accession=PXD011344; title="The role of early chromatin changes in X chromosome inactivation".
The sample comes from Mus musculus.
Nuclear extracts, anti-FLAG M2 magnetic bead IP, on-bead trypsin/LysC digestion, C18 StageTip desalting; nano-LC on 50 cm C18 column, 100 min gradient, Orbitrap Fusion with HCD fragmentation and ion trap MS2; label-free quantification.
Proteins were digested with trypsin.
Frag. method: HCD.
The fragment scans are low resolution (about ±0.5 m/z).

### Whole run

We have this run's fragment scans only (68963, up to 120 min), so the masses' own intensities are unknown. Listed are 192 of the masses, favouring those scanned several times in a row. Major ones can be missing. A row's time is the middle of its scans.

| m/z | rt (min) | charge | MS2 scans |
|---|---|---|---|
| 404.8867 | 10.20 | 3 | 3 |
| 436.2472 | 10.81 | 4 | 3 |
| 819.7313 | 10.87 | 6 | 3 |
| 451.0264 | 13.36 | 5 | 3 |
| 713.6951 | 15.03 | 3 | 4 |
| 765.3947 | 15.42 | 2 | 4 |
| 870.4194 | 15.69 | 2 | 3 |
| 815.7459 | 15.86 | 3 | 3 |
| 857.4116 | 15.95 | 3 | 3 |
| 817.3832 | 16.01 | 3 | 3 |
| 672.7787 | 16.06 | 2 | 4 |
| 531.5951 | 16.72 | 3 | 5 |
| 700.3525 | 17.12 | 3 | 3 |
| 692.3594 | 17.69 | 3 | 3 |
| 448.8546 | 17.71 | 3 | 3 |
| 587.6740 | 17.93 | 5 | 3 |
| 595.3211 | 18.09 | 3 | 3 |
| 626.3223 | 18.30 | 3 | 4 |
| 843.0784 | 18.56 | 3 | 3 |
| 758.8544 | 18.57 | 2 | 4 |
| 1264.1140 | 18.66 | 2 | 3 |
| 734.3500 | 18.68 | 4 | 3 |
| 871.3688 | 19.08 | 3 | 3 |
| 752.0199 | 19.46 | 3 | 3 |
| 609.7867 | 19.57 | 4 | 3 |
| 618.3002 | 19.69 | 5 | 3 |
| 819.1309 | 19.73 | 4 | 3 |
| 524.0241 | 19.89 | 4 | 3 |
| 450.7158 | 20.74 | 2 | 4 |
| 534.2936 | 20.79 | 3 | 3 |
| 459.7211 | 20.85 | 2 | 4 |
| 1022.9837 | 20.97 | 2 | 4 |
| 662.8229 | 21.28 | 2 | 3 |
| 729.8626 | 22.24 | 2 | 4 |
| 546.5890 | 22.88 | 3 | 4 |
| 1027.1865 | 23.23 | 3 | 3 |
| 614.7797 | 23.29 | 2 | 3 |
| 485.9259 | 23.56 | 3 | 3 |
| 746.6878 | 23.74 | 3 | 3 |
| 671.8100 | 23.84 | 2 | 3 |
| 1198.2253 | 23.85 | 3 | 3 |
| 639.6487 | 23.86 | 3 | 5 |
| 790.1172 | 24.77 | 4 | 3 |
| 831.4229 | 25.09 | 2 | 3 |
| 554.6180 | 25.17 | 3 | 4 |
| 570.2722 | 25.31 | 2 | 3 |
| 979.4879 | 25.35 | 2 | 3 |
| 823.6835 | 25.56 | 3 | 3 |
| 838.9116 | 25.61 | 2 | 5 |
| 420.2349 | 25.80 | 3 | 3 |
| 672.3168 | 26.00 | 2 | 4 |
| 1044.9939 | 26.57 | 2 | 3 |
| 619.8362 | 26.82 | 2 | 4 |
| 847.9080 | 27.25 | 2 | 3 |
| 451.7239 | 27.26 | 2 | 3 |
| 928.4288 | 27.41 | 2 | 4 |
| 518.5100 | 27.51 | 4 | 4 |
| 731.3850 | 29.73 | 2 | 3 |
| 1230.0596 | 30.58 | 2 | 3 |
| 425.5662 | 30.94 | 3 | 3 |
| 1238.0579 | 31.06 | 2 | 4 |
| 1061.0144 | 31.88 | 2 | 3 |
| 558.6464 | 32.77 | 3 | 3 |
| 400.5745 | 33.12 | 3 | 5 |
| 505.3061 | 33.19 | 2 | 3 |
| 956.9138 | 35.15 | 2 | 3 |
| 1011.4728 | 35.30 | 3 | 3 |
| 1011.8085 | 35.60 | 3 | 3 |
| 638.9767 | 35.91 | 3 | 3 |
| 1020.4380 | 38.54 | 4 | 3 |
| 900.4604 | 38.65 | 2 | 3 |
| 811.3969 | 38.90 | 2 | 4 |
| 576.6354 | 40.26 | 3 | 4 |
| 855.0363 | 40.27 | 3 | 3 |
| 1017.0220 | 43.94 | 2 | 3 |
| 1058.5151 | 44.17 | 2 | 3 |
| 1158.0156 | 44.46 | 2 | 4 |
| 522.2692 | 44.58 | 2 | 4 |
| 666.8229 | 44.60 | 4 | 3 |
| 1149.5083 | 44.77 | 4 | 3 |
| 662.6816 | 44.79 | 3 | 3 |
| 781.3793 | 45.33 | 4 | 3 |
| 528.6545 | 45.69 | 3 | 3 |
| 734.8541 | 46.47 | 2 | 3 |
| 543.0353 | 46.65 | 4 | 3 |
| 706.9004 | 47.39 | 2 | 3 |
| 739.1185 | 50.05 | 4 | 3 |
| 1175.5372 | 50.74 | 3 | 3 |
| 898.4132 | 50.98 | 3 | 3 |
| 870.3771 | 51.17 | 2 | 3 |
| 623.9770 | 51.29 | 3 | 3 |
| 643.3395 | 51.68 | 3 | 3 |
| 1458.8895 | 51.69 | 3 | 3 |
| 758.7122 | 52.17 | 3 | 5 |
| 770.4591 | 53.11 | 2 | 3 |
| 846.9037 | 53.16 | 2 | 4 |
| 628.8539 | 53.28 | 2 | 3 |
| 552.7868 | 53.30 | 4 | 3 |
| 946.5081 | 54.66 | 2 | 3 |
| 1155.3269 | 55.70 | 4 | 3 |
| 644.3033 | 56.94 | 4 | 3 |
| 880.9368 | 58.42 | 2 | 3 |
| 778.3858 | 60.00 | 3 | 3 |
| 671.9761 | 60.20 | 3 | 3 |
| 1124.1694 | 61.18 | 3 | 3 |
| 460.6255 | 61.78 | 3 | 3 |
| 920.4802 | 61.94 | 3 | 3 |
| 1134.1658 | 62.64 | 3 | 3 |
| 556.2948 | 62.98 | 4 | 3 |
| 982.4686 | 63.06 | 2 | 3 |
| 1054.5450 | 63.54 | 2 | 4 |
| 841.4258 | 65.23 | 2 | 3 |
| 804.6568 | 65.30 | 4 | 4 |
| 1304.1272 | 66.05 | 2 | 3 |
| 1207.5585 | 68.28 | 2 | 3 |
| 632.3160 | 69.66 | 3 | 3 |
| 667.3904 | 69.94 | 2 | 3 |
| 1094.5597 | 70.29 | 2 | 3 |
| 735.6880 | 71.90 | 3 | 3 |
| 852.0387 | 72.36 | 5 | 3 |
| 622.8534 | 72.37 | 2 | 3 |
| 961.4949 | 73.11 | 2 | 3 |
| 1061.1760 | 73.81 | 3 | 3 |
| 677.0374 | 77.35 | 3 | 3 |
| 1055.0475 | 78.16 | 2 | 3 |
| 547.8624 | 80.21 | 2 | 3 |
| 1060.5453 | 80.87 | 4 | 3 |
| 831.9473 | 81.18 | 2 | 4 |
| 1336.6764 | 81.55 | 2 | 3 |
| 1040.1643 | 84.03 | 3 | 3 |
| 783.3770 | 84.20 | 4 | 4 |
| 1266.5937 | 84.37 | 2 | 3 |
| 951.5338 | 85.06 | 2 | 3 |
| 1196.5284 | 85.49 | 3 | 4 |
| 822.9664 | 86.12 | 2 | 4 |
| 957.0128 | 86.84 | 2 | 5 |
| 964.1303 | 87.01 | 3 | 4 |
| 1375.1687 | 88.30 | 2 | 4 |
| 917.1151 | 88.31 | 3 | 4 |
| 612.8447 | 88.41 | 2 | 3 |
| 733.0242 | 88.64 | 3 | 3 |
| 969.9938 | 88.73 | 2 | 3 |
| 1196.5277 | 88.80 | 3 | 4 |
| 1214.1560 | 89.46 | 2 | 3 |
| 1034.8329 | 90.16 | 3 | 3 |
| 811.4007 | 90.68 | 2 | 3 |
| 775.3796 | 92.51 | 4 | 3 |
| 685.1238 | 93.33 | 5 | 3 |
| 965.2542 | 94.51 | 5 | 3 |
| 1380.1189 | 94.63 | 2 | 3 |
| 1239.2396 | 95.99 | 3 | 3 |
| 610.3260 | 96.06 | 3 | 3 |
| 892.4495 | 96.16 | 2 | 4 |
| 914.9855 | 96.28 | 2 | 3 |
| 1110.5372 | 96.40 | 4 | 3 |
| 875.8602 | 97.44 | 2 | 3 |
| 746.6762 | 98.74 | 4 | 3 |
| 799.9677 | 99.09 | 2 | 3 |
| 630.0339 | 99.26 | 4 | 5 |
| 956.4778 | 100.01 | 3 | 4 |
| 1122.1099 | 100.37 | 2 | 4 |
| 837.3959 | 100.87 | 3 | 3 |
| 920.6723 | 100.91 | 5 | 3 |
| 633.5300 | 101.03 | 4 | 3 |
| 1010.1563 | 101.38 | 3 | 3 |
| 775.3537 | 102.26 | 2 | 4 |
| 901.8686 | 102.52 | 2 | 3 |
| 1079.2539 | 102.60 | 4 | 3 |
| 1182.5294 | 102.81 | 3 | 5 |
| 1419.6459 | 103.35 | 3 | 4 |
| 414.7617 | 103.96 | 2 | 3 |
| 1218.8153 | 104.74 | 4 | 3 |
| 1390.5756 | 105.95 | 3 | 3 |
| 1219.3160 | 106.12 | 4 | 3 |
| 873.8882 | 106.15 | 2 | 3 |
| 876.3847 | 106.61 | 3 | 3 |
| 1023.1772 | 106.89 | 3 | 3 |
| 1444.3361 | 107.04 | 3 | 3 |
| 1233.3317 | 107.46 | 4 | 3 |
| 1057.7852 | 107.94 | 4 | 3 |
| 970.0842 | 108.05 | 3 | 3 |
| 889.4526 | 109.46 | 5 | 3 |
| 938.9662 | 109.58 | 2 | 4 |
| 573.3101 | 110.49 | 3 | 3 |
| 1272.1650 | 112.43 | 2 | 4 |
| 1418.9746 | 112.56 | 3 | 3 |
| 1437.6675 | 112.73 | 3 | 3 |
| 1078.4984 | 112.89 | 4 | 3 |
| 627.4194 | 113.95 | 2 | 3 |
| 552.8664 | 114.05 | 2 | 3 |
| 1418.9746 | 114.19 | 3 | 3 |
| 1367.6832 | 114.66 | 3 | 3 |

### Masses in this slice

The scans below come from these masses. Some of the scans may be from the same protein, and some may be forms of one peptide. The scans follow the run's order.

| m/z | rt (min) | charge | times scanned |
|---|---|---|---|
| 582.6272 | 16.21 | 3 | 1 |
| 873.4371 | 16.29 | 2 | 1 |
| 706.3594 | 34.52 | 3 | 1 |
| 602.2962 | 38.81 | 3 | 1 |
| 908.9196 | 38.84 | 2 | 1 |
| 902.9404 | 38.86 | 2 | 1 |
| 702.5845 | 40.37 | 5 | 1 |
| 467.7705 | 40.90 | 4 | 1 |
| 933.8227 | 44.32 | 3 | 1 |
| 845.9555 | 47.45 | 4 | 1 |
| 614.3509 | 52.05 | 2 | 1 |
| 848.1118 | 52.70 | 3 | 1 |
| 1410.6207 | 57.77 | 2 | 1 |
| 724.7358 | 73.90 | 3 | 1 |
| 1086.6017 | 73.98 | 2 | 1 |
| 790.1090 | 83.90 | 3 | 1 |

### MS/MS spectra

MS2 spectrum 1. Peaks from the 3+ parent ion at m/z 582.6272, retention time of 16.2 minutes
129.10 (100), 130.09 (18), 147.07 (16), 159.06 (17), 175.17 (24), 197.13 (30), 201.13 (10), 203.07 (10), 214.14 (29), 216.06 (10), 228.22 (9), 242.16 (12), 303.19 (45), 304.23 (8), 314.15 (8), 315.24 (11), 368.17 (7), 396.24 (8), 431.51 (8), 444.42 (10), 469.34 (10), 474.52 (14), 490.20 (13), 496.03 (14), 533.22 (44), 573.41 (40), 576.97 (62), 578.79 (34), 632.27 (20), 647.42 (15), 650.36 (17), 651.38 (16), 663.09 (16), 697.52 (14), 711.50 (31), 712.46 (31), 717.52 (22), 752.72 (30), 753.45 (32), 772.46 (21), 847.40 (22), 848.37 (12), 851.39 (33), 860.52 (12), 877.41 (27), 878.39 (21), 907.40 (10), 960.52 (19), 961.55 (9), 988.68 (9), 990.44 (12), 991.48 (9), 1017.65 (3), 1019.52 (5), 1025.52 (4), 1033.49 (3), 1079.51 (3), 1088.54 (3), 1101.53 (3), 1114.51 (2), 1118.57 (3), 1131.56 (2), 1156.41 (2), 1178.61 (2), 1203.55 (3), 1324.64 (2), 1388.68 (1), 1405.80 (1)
Suggested sequence: QIADETKLNTVDDQR [near certain, 99%]
Identified fragments: y1 at 175.17, y2 at 303.19, y4 at 533.22, y5 at 632.27, y7 at 847.40, y8 at 960.52, y9 at 1088.54, y12(2+) at 717.52, y13(2+) at 752.72, b2 at 242.16, b10 at 1114.51, a2 at 214.14, precursor-18(3+) at 576.97, y7 iso1 at 848.37, y8 iso1 at 961.55

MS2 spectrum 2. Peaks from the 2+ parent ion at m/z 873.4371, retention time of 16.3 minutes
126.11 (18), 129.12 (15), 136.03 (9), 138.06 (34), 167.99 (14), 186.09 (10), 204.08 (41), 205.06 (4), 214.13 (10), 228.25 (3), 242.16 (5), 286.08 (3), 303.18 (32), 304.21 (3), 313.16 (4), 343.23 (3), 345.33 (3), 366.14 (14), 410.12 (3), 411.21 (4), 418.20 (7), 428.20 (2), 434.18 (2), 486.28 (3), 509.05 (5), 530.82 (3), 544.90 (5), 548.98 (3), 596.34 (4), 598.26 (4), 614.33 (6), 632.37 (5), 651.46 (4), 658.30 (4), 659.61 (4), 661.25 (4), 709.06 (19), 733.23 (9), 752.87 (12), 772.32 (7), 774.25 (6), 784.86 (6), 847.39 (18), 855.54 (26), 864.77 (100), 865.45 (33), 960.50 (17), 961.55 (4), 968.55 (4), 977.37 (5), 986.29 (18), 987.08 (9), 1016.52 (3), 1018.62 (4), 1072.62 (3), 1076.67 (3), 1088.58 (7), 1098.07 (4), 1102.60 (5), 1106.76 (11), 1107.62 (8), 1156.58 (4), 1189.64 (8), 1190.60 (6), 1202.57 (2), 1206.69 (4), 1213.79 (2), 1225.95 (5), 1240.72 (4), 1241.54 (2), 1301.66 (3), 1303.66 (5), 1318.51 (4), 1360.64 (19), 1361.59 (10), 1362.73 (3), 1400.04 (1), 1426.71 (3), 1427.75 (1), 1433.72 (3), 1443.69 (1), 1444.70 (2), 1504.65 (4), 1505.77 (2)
The same neutral mass as scan 1, in a different charge state and at about the same time. Shared peaks include scan 1's b2, y2, y5, y7, y8, y9 and y13(2+).
Suggested sequence: QIADETKLNTVDDQR [near certain, 99%]
Identified fragments: y2 at 303.18, y3 at 418.20, y5 at 632.37, y6 at 733.23, y7 at 847.39, y8 at 960.50, y9 at 1088.58, y9(2+) at 544.90, y10 at 1189.64, y12 at 1433.72, y13 at 1504.65, y13(2+) at 752.87, b2 at 242.16, b3 at 313.16, b4 at 428.20, b6 at 658.30, b11 at 1213.79, b13 at 1443.69, y2-17 at 286.08, y5-18 at 614.33, y11-17 at 1301.66, b4-18 at 410.12, b4-17 at 411.21, b13-17 at 1426.71, a2 at 214.13, precursor-18(2+) at 864.77, y8 iso1 at 961.55, y10 iso1 at 1190.60, b13-17 iso1 at 1427.75, y13 iso1 at 1505.77

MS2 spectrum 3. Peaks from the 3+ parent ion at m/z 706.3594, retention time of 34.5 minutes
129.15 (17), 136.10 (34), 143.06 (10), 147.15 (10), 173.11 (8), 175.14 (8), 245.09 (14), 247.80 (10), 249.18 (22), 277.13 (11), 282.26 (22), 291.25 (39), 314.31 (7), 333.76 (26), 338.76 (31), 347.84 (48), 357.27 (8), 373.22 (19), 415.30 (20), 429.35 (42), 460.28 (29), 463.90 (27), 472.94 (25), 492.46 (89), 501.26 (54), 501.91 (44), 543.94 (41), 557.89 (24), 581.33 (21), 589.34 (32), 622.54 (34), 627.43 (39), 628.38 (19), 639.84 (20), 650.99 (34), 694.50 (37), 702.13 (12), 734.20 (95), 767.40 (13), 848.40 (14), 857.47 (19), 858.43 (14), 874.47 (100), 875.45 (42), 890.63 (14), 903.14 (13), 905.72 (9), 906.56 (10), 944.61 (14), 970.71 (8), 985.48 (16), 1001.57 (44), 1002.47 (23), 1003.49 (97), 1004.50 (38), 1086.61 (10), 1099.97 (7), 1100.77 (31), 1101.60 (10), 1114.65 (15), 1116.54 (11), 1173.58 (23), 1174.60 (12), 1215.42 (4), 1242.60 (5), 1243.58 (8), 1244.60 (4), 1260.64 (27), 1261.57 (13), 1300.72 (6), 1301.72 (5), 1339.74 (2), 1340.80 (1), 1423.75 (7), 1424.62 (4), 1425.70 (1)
Suggested sequence: RISHSLYSGIEGLDESPTR [near certain, 99%]
Identified fragments: y1 at 175.14, y3 at 373.22, y4 at 460.28, y5 at 589.34, y8 at 874.47, y9 at 1003.49, y10 at 1116.54, y11 at 1173.58, y12 at 1260.64, y13 at 1423.75, b3 at 357.27, b4(2+) at 247.80, b5 at 581.33, b5(2+) at 291.25, b6 at 694.50, b6(2+) at 347.84, b7 at 857.47, b7(2+) at 429.35, b8 at 944.61, b8(2+) at 472.94, b9 at 1001.57, b9(2+) at 501.26, b10 at 1114.65, b10(2+) at 557.89, b11(2+) at 622.54, b11(3+) at 415.30, b12 at 1300.72, b12(2+) at 650.99, y9-18 at 985.48, y12-18 at 1242.60, b9-18(2+) at 492.46, a1 at 129.15, b11 or y12-17 at 1243.58, Imm-Y at 136.10, y8 iso1 at 875.45, b9 iso1 at 1002.47, y9 iso1 at 1004.50, y11 iso1 at 1174.60, y12 iso1 at 1261.57, b12 iso1 at 1301.72, y13 iso1 at 1424.62

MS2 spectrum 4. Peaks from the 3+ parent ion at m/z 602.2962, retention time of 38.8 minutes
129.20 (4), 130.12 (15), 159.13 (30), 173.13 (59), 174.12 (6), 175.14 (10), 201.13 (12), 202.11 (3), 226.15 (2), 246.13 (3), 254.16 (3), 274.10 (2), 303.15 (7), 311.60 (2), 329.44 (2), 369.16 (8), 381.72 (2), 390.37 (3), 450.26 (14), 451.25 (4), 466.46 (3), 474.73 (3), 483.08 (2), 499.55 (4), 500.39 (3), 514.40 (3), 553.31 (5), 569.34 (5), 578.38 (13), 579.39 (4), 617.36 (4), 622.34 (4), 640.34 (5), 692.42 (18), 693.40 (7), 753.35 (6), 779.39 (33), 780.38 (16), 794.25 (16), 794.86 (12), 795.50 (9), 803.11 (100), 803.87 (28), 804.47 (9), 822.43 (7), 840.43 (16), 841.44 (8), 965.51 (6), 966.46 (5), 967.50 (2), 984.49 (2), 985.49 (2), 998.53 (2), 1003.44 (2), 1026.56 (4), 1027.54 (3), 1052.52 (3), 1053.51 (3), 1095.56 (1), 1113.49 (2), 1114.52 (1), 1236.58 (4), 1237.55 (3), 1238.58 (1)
Suggested sequence: SLPRDPSSWSNQFQR [near certain, 99%]
Identified fragments: y1 at 175.14, y2 at 303.15, y3 at 450.26, y4 at 578.38, y5 at 692.42, y6 at 779.39, y6(2+) at 390.37, y7 at 965.51, y8 at 1052.52, y10 at 1236.58, y13(2+) at 803.11, b2 at 201.13, b5 at 569.34, b7 at 753.35, b8 at 840.43, b9 at 1026.56, b10 at 1113.49, b8-18 at 822.43, b10-18 at 1095.56, a2 at 173.13, Imm-W at 159.13, y3 iso1 at 451.25, y4 iso1 at 579.39, y5 iso1 at 693.40, y6 iso1 at 780.38, b8 iso1 at 841.44, b9 iso1 at 1027.54, b10 iso1 at 1114.52, y10 iso1 at 1237.55

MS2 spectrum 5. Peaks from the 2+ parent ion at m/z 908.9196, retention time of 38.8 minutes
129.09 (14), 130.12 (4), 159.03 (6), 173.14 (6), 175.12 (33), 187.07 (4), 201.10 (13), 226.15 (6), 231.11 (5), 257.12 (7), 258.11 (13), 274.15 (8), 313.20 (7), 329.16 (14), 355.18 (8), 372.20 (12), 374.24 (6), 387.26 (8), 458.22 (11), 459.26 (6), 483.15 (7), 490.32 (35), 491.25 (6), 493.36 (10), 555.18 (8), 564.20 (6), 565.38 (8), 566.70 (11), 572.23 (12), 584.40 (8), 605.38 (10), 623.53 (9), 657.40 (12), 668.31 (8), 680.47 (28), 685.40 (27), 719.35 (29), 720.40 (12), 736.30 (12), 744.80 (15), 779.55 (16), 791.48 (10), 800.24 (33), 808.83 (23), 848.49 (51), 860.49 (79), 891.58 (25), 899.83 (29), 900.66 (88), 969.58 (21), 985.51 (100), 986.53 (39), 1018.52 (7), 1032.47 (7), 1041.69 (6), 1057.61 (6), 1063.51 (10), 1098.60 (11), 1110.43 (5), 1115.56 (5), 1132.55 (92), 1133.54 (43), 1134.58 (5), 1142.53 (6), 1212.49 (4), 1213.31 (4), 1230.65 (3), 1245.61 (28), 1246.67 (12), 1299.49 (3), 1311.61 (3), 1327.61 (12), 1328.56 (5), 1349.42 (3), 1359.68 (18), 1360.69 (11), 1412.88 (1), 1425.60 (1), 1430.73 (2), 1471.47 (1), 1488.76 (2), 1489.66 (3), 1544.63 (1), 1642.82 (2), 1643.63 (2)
Suggested sequence: AEQENLFHENDCIVR [near certain, 99%]
Identified fragments: y1 at 175.12, y2 at 274.15, y3 at 387.26, y4 at 490.32, y5 at 605.38, y6 at 719.35, y7 at 848.49, y8 at 985.51, y8(2+) at 493.36, y9 at 1132.55, y9(2+) at 566.70, y10 at 1245.61, y10(2+) at 623.53, y11 at 1359.68, y11(2+) at 680.47, y12 at 1488.76, y12(2+) at 744.80, y13(2+) at 808.83, b2 at 201.10, b3 at 329.16, b4 at 458.22, b5 at 572.23, b6 at 685.40, b8 at 969.58, b9 at 1098.60, b10 at 1212.49, b11 at 1327.61, b12 at 1430.73, b14 at 1642.82, y2-17 at 257.12, y9-17 at 1115.56, b5-17 at 555.18, b6-17 at 668.31, a2 at 173.14, a6 at 657.40, a11 at 1299.49, precursor-18(2+) at 899.83, y4 iso1 at 491.25, y6 iso1 at 720.40, y8 iso1 at 986.53, y9 iso1 at 1133.54, y10 iso1 at 1246.67, b11 iso1 at 1328.56, y11 iso1 at 1360.69, y12 iso1 at 1489.66, b14 iso1 at 1643.63

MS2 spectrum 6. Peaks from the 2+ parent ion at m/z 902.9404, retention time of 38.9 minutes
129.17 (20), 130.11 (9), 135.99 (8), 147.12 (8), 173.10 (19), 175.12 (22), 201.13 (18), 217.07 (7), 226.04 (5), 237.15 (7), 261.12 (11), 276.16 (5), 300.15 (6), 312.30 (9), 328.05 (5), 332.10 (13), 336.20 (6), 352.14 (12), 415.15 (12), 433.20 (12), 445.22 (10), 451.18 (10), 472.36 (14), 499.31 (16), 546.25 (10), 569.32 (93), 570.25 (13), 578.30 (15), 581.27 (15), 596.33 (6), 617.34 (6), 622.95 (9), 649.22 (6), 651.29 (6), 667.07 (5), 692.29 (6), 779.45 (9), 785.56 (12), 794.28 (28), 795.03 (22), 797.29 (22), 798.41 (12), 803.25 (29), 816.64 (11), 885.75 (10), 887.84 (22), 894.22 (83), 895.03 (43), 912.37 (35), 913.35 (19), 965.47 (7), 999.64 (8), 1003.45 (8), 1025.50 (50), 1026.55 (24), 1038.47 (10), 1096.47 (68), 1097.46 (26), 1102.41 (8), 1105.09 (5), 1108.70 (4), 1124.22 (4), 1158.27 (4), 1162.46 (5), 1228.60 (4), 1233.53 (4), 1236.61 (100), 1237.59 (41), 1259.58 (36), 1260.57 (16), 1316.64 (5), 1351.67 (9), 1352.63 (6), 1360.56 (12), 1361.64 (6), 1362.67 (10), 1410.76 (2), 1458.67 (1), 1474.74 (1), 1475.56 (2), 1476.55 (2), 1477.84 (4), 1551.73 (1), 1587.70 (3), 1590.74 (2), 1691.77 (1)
Same neutral mass as scan 4, in a different charge state and at about the same time. Recurring here: that scan's b5, b9, y1, y4, y5, y6, y7 and y10.
Suggested sequence: SLPRDPSSWSNQFQR [near certain, 99%]
Identified fragments: y1 at 175.12, y4 at 578.30, y5 at 692.29, y6 at 779.45, y7 at 965.47, y10 at 1236.61, y11 at 1351.67, b2 at 201.13, b5 at 569.32, b9 at 1026.55, y3-17 at 433.20, y13-17 at 1587.70, b6-17 at 649.22, b10-17 at 1096.47, a2 at 173.10, a13 at 1474.74, precursor-18(2+) at 894.22, b5 iso1 at 570.25, b10-17 iso1 at 1097.46, y10 iso1 at 1237.59, y11 iso1 at 1352.63

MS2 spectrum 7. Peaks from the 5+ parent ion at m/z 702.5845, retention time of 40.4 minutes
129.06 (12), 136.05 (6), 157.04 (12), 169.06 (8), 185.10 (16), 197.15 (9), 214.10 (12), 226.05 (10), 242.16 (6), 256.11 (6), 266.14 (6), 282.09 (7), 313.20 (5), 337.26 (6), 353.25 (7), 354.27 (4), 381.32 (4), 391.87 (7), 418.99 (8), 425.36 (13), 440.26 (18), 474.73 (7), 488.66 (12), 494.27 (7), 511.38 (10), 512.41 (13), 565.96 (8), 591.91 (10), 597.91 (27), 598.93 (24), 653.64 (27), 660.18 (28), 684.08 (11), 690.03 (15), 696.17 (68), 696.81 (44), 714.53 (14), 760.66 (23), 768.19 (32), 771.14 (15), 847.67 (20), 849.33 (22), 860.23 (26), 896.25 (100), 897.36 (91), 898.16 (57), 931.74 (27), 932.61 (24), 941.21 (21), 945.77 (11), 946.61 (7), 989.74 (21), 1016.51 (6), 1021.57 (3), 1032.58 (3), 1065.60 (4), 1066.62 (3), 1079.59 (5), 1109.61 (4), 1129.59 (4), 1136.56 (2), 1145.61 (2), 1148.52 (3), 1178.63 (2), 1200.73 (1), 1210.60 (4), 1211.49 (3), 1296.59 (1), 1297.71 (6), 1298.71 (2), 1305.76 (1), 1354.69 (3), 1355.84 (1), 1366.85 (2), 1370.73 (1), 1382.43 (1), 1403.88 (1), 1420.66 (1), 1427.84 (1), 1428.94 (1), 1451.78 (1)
Suggested sequence: LPHSAHASTKPPAAPALAPPSVLSTNVGSVYNTKK [very likely, 90%]
Identified fragments: y5 at 653.64, y11 at 1210.60, y12 at 1297.71, y16(2+) at 847.67, y17(2+) at 896.25, y17(3+) at 597.91, y18(2+) at 931.74, b7 at 714.53, b14 at 1366.85, b14(2+) at 684.08, b16(2+) at 768.19, b18(2+) at 860.23, Imm-Y at 136.05, y11 iso1 at 1211.49, y12 iso1 at 1298.71

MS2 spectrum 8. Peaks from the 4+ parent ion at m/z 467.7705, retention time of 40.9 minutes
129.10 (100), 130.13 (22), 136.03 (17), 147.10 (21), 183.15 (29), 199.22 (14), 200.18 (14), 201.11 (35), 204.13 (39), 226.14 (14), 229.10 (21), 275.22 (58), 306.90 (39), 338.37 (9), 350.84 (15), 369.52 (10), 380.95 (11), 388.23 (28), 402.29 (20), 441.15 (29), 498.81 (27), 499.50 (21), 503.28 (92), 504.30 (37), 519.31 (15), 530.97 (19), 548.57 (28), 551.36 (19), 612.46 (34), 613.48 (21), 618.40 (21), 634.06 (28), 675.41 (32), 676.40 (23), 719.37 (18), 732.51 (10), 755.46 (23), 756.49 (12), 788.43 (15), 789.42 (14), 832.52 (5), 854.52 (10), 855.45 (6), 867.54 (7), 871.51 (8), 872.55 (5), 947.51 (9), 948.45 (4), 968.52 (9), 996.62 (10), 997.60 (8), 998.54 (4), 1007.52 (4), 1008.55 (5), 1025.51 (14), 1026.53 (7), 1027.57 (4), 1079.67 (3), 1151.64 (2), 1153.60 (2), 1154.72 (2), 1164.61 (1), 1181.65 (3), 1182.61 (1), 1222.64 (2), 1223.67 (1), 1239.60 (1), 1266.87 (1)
Suggested sequence: LKAGDRLIEVNGVDLAGK [near certain, 99%]
Identified fragments: y1 at 147.10, y2 at 204.13, y3 at 275.22, y4 at 388.23, y5 at 503.28, y15(3+) at 519.31, b8 at 867.54, b9 at 996.62, b9(2+) at 498.81, b10(2+) at 548.57, b12(2+) at 634.06, y1-18 at 129.10, y8-18 at 755.46, b15-18(2+) at 788.43, a11 at 1181.65, y5 iso1 at 504.30, y8-18 iso1 at 756.49, b9 iso1 at 997.60

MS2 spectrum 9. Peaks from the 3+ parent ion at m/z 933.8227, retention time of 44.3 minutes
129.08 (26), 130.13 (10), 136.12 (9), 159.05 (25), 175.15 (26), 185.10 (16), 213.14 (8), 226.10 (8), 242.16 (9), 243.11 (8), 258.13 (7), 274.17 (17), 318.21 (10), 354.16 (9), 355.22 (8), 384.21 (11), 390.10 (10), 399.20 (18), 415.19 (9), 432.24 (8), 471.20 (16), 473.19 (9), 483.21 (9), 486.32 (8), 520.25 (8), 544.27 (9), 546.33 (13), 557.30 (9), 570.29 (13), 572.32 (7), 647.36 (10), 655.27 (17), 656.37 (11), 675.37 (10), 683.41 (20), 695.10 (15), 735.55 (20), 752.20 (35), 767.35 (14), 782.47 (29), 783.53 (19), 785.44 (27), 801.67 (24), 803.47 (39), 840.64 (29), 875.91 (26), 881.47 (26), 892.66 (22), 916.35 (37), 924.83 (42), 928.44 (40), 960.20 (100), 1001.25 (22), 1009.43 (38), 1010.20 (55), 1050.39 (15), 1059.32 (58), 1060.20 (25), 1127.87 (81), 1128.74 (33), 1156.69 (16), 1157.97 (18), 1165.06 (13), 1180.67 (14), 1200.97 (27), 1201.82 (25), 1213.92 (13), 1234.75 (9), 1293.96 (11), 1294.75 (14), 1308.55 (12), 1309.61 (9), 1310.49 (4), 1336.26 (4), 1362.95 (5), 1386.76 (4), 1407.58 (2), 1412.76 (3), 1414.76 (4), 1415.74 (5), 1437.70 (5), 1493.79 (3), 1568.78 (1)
Suggested sequence: VIWFHVVPAANKEQYEQLSQREK [near certain, 99%]
Identified fragments: y3 at 432.24, y5 at 647.36, y9 at 1180.67, y10 at 1308.55, y11 at 1437.70, y13(2+) at 840.64, y14(2+) at 875.91, y16(2+) at 960.20, y17(2+) at 1009.43, y18(2+) at 1059.32, y19(2+) at 1127.87, y19(3+) at 752.20, y20(2+) at 1200.97, y21(2+) at 1293.96, b2 at 213.14, b3 at 399.20, b4 at 546.33, b5 at 683.41, b6 at 782.47, b7 at 881.47, b11 at 1234.75, b12 at 1362.95, y1-18 at 129.08, y2-18 at 258.13, y3-17 at 415.19, a2 at 185.10, Imm-Y at 136.12, Imm-W at 159.05, y10 iso1 at 1309.61

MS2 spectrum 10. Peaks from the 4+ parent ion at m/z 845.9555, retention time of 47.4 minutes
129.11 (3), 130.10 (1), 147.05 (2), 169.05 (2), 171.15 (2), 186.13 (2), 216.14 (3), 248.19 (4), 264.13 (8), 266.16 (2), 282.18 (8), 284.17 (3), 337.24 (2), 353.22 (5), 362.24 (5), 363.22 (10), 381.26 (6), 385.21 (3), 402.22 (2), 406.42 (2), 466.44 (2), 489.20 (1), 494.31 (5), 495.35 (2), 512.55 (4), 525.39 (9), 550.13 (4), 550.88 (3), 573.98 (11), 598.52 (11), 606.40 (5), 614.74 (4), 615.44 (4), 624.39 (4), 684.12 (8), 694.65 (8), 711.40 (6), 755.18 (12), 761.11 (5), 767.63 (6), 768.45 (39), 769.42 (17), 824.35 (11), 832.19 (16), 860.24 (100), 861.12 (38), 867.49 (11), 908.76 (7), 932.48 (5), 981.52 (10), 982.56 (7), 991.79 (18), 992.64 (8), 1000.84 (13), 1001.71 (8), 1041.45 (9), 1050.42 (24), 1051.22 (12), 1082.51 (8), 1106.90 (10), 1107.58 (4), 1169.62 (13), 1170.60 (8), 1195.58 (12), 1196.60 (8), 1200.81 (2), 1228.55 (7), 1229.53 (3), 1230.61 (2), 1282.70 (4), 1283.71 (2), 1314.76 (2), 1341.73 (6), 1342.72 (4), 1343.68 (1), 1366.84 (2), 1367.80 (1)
Relative to scan 7, this peptide measures about 128.09 Da lighter. Recurring here: scan 7's b14, b14(2+) and b18(2+). Moved by the same mass, divided by the ion's charge: scan 7's y5 to 525.39 (y4 here), y11 to 1082.51 (y10 here), y12 to 1169.62 (y11 here), y17(2+) to 832.19 (y16(2+) here).
Suggested sequence: LPHSAHASTKPPAAPALAPPSVLSTNVGSVYNTK [near certain, 99%]
Identified fragments: y2 at 248.19, y3 at 362.24, y4 at 525.39, y5 at 624.39, y6 at 711.40, y7 at 768.45, y8 at 867.49, y9 at 981.52, y10 at 1082.51, y11 at 1169.62, y12 at 1282.70, y16(2+) at 832.19, b14 at 1366.84, b14(2+) at 684.12, b17(2+) at 824.35, b18(2+) at 860.24, b18(3+) at 573.98, b19(2+) at 908.76, b21(2+) at 1000.84, b22(2+) at 1050.42, b23(2+) at 1106.90, y1-18 at 129.11, y5-18 at 606.40, b21-18(2+) at 991.79, y7 iso1 at 769.42, y9 iso1 at 982.56, y11 iso1 at 1170.60, y12 iso1 at 1283.71, b14 iso1 at 1367.80

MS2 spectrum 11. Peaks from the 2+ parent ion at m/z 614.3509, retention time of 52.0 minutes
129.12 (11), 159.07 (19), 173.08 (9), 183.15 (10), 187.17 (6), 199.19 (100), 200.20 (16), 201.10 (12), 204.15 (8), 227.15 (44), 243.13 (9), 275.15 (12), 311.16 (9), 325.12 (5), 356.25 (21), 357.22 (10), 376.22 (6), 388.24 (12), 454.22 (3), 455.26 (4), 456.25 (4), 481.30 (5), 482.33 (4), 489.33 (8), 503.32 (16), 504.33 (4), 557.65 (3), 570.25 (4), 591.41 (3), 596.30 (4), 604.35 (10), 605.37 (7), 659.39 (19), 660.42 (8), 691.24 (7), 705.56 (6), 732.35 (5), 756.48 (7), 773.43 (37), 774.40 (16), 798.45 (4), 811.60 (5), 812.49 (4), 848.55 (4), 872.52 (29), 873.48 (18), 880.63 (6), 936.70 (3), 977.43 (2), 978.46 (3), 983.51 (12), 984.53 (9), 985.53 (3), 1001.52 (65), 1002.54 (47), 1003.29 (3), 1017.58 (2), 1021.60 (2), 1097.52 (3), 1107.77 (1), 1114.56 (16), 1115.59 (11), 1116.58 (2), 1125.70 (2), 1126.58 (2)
Compared with scan 8, this peptide measures about 640.37 Da lighter. The peaks in common include scan 8's y2, y3, y4 and y5. Shifted by that mass: that scan's b8 to 227.15 (b2 here), b9 to 356.25 (b3 here).
Suggested sequence: LIEVNGVDLAGK [near certain, 99%]
Identified fragments: y2 at 204.15, y3 at 275.15, y4 at 388.24, y5 at 503.32, y7 at 659.39, y8 at 773.43, y9 at 872.52, y10 at 1001.52, y11 at 1114.56, b2 at 227.15, b3 at 356.25, b4 at 455.26, y1-18 at 129.12, y2-17 at 187.17, y8-17 at 756.48, y10-18 at 983.51, y11-17 at 1097.52, a2 at 199.19, y5 iso1 at 504.33, y7 iso1 at 660.42, y8 iso1 at 774.40, y9 iso1 at 873.48, y10 iso1 at 1002.54, y11 iso1 at 1115.59

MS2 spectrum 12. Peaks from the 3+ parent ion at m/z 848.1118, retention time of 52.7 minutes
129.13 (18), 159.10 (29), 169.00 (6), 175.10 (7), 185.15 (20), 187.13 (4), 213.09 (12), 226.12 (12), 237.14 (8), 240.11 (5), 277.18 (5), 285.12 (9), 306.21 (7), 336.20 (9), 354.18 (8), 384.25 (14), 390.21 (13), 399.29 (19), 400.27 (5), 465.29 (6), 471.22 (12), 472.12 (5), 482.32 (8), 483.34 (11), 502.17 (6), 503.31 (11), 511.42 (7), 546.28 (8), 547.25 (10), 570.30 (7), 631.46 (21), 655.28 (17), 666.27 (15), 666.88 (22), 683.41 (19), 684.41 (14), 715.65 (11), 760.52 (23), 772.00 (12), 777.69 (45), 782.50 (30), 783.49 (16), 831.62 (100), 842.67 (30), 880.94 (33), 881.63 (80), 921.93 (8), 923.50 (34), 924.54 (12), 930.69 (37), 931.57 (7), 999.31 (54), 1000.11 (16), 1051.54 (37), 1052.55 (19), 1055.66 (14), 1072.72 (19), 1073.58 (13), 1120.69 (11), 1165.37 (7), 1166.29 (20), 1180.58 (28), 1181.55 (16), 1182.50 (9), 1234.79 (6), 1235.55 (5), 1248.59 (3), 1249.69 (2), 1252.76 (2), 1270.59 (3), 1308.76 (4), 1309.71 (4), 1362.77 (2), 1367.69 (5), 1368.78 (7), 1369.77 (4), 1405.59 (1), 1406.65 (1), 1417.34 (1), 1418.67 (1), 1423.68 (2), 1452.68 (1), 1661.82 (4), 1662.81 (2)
Compared with scan 9, this peptide measures about 257.13 Da lighter. Recurring here: scan 9's b2, b3, b4, b5, b6, b11 and b12. Shifted by that mass: scan 9's y3 to 175.10 (y1 here), y5 to 390.21 (y3 here), y9 to 923.50 (y7 here), y10 to 1051.54 (y8 here), y11 to 1180.58 (y9 here).
Suggested sequence: VIWFHVVPAANKEQYEQLSQR [near certain, 99%]
Identified fragments: y1 at 175.10, y3 at 390.21, y4 at 503.31, y5 at 631.46, y6 at 760.52, y7 at 923.50, y8 at 1051.54, y9 at 1180.58, y10 at 1308.76, y14 at 1661.82, y14(2+) at 831.62, y15(2+) at 880.94, y16(2+) at 930.69, y17(2+) at 999.31, y18(2+) at 1072.72, y18(3+) at 715.65, y19(3+) at 777.69, b2 at 213.09, b3 at 399.29, b4 at 546.28, b5 at 683.41, b6 at 782.50, b10 at 1120.69, b11 at 1234.79, b12 at 1362.77, y2-18 at 285.12, a2 at 185.15, Imm-W at 159.10, b3 iso1 at 400.27, b6 iso1 at 783.49, y7 iso1 at 924.54, y8 iso1 at 1052.55, y9 iso1 at 1181.55, y14 iso1 at 1662.81

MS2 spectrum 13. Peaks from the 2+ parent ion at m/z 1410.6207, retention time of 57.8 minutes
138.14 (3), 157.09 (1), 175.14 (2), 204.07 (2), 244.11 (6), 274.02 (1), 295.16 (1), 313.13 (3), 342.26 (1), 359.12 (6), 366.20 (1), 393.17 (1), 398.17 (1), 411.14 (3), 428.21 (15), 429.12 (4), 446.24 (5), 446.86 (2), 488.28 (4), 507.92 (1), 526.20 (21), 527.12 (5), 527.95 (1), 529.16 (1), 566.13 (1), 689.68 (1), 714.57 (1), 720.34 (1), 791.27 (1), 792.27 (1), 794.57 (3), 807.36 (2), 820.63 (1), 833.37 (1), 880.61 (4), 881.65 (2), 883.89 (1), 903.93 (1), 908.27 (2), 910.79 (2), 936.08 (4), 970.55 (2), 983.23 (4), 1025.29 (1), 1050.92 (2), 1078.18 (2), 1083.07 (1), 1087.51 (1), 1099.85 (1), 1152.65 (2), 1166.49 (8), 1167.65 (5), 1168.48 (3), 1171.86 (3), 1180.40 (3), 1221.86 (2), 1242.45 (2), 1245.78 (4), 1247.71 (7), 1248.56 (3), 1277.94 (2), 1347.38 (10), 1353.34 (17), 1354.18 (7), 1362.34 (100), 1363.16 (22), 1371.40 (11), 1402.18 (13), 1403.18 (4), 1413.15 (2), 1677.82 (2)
Suggested sequence: RS(+79.97)SDPALTGLSTSVSDNNFSSEEPSR [toss-up, 60%]; else RSS(+79.97)DPALTGLSTSVSDNNFSSEEPSR [toss-up, 40%]
Same sequence; the site is what is uncertain.
Identified fragments (best match): y1 at 175.14, y3 at 359.12, y4 at 488.28, y10 at 1166.49, b3 at 411.14, b4 at 526.20, b7 at 807.36, y2-18 at 244.11, b3-98 at 313.13, b4-98 at 428.21, b4-98 iso1 at 429.12, b4 iso1 at 527.12, y10 iso1 at 1167.65

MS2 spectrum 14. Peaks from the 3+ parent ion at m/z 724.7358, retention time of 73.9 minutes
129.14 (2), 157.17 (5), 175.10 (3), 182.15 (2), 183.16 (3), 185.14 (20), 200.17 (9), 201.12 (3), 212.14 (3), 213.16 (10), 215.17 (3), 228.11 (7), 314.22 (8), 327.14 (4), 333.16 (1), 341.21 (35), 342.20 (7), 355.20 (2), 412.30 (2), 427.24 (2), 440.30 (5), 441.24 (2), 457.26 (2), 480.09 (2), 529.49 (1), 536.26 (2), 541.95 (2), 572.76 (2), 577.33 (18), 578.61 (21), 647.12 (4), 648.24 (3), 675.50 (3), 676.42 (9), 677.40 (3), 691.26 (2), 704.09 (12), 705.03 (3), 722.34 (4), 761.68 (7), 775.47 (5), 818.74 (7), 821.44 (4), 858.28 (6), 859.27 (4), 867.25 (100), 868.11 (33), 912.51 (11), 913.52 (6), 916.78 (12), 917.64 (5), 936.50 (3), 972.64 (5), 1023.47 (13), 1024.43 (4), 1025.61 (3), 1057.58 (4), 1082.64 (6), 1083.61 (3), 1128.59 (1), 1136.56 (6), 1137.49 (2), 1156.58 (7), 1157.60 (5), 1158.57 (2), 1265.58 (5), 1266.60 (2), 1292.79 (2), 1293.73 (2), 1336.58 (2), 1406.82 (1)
Suggested sequence: LVQVPNDGGPLGIHVVPFSAR [near certain, 99%]
Identified fragments: y1 at 175.10, y3 at 333.16, y5 at 577.33, y6 at 676.42, y7 at 775.47, y8 at 912.51, y10 at 1082.64, y12 at 1292.79, y12(2+) at 647.12, y13(2+) at 675.50, y14 at 1406.82, y14(2+) at 704.09, y15(2+) at 761.68, y16(2+) at 818.74, y17(2+) at 867.25, y17(3+) at 578.61, y18(2+) at 916.78, b2 at 213.16, b3 at 341.21, b4 at 440.30, y1-18 at 157.17, y2-18 at 228.11, a2 at 185.14, y6 iso1 at 677.40, y8 iso1 at 913.52, y10 iso1 at 1083.61, y12 iso1 at 1293.73

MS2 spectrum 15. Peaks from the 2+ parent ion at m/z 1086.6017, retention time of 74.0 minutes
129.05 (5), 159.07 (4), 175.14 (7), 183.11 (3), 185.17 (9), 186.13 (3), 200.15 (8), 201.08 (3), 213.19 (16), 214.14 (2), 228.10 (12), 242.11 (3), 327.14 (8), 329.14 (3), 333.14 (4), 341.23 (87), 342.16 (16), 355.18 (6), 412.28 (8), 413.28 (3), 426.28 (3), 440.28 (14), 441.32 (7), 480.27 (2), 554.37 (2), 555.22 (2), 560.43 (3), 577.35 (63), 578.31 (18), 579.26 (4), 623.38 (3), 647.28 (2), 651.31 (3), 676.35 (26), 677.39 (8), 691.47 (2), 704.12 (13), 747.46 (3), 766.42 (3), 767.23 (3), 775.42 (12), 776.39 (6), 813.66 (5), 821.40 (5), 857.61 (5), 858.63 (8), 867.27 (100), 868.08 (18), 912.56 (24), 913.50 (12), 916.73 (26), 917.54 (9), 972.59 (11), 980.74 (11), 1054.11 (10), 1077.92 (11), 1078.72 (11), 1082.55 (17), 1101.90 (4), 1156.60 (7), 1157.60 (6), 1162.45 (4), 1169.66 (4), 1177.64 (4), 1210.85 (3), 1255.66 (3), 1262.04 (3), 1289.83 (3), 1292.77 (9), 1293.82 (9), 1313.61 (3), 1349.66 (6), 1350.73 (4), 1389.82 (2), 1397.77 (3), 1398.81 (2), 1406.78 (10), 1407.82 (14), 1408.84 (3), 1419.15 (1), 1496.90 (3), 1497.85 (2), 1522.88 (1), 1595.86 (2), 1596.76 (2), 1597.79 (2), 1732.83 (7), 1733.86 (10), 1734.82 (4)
Same neutral mass as scan 14, in a different charge state and at about the same time. Shared peaks include that scan's y7, y8, y10, y12, y14, y14(2+), y17(2+) and y18(2+).
Suggested sequence: LVQVPNDGGPLGIHVVPFSAR [near certain, 99%]
Identified fragments: y1 at 175.14, y3 at 333.14, y4 at 480.27, y5 at 577.35, y6 at 676.35, y7 at 775.42, y8 at 912.56, y10 at 1082.55, y12 at 1292.77, y14 at 1406.78, y14(2+) at 704.12, y17 at 1732.83, y17(2+) at 867.27, y18(2+) at 916.73, y19(2+) at 980.74, b2 at 213.19, b3 at 341.23, b4 at 440.28, b6 at 651.31, b7 at 766.42, b14 at 1397.77, b15 at 1496.90, b16 at 1595.86, y2-18 at 228.10, y11-18 at 1177.64, y14-17 at 1389.82, a2 at 185.17, a4 at 412.28, a6 at 623.38, precursor-18(2+) at 1077.92, y5 iso1 at 578.31, y6 iso1 at 677.39, y7 iso1 at 776.39, y8 iso1 at 913.50, y12 iso1 at 1293.82, b14 iso1 at 1398.81, b15 iso1 at 1497.85, b16 iso1 at 1596.76

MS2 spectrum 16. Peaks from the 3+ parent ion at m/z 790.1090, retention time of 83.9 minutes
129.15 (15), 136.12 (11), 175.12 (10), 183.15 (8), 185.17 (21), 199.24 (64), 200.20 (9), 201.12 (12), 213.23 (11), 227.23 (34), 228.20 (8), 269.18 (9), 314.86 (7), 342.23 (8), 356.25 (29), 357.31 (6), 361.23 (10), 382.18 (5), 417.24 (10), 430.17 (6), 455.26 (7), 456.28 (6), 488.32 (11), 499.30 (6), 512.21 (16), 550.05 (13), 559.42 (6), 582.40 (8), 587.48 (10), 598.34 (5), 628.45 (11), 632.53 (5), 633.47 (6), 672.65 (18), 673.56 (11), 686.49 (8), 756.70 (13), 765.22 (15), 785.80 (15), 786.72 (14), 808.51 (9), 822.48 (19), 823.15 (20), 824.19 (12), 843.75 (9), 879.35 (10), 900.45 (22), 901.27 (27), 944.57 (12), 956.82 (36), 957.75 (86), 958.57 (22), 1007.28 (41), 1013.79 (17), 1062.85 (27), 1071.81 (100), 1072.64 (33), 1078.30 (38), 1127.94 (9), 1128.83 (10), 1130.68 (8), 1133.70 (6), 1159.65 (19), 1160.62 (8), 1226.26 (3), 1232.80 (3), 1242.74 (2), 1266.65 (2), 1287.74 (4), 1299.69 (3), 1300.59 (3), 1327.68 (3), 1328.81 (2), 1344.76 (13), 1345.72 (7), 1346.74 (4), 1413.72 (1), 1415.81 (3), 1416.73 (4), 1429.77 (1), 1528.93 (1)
Compared with scan 11, the neutral mass is about 1140.62 Da heavier. Shared peaks include that scan's b2, b3 and b4. Shifted by that mass: scan 11's y2 to 1344.76 (y12 here), y3 to 1415.81 (y13 here), y4 to 1528.93 (y14 here).
Suggested sequence: LIEVNGVDLAGKSQEEVVSLLR [near certain, 99%]
Identified fragments: y1 at 175.12, y3(2+) at 201.12, y4 at 488.32, y5 at 587.48, y6 at 686.49, y8 at 944.57, y10 at 1159.65, y11 at 1287.74, y11(3+) at 430.17, y12 at 1344.76, y13 at 1415.81, y14 at 1528.93, y14(2+) at 765.22, y17(2+) at 900.45, y18(2+) at 957.75, y19(2+) at 1007.28, y20(2+) at 1071.81, b2 at 227.23, b3 at 356.25, b4 at 455.26, y12-17 at 1327.68, a2 at 199.24, a6 at 598.34, y15(2+) or b8-18 at 822.48, b3 iso1 at 357.31, y10 iso1 at 1160.62, y12-17 iso1 at 1328.81, y12 iso1 at 1345.72

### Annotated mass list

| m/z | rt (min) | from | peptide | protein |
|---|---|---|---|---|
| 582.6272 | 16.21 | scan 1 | QIADETKLNTVDDQR | a variant or close relative of Pard3 |
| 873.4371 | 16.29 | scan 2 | QIADETKLNTVDDQR | a variant or close relative of Pard3 |
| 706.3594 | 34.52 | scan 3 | RISHSLYSGIEGLDESPTR | Pard3 |
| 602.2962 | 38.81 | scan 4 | SLPRDPSSWSNQFQR | Pard3 |
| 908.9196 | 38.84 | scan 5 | AEQENLFHENDCIVR | Pard3 |
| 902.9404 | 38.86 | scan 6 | SLPRDPSSWSNQFQR | Pard3 |
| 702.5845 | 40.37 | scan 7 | LPHSAHASTKPPAAPALAPPSVLSTNVGSVYNTKK | Pard3 |
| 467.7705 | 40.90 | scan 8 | LKAGDRLIEVNGVDLAGK | Pard3 |
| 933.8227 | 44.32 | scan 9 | VIWFHVVPAANKEQYEQLSQREK | Pard3 |
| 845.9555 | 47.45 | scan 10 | LPHSAHASTKPPAAPALAPPSVLSTNVGSVYNTK | Pard3 |
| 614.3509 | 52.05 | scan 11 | LIEVNGVDLAGK | Pard3 |
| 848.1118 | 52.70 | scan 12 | VIWFHVVPAANKEQYEQLSQR | Pard3 |
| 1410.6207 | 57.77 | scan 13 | RS(+79.97)SDPALTGLSTSVSDNNFSSEEPSR (site uncertain) | Pard3 |
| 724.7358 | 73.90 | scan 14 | LVQVPNDGGPLGIHVVPFSAR | Pard3 |
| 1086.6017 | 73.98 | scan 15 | LVQVPNDGGPLGIHVVPFSAR | Pard3 |
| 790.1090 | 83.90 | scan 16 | LIEVNGVDLAGKSQEEVVSLLR | Pard3 |

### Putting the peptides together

- Scans 1, 2, 3, 4, 5, 6, 7, 8, 9, 10, 11, 12, 13, 14, 15 and 16: 13 peptides of Partitioning defective 3 homolog (Pard3, Q99NH2) or of its close relatives.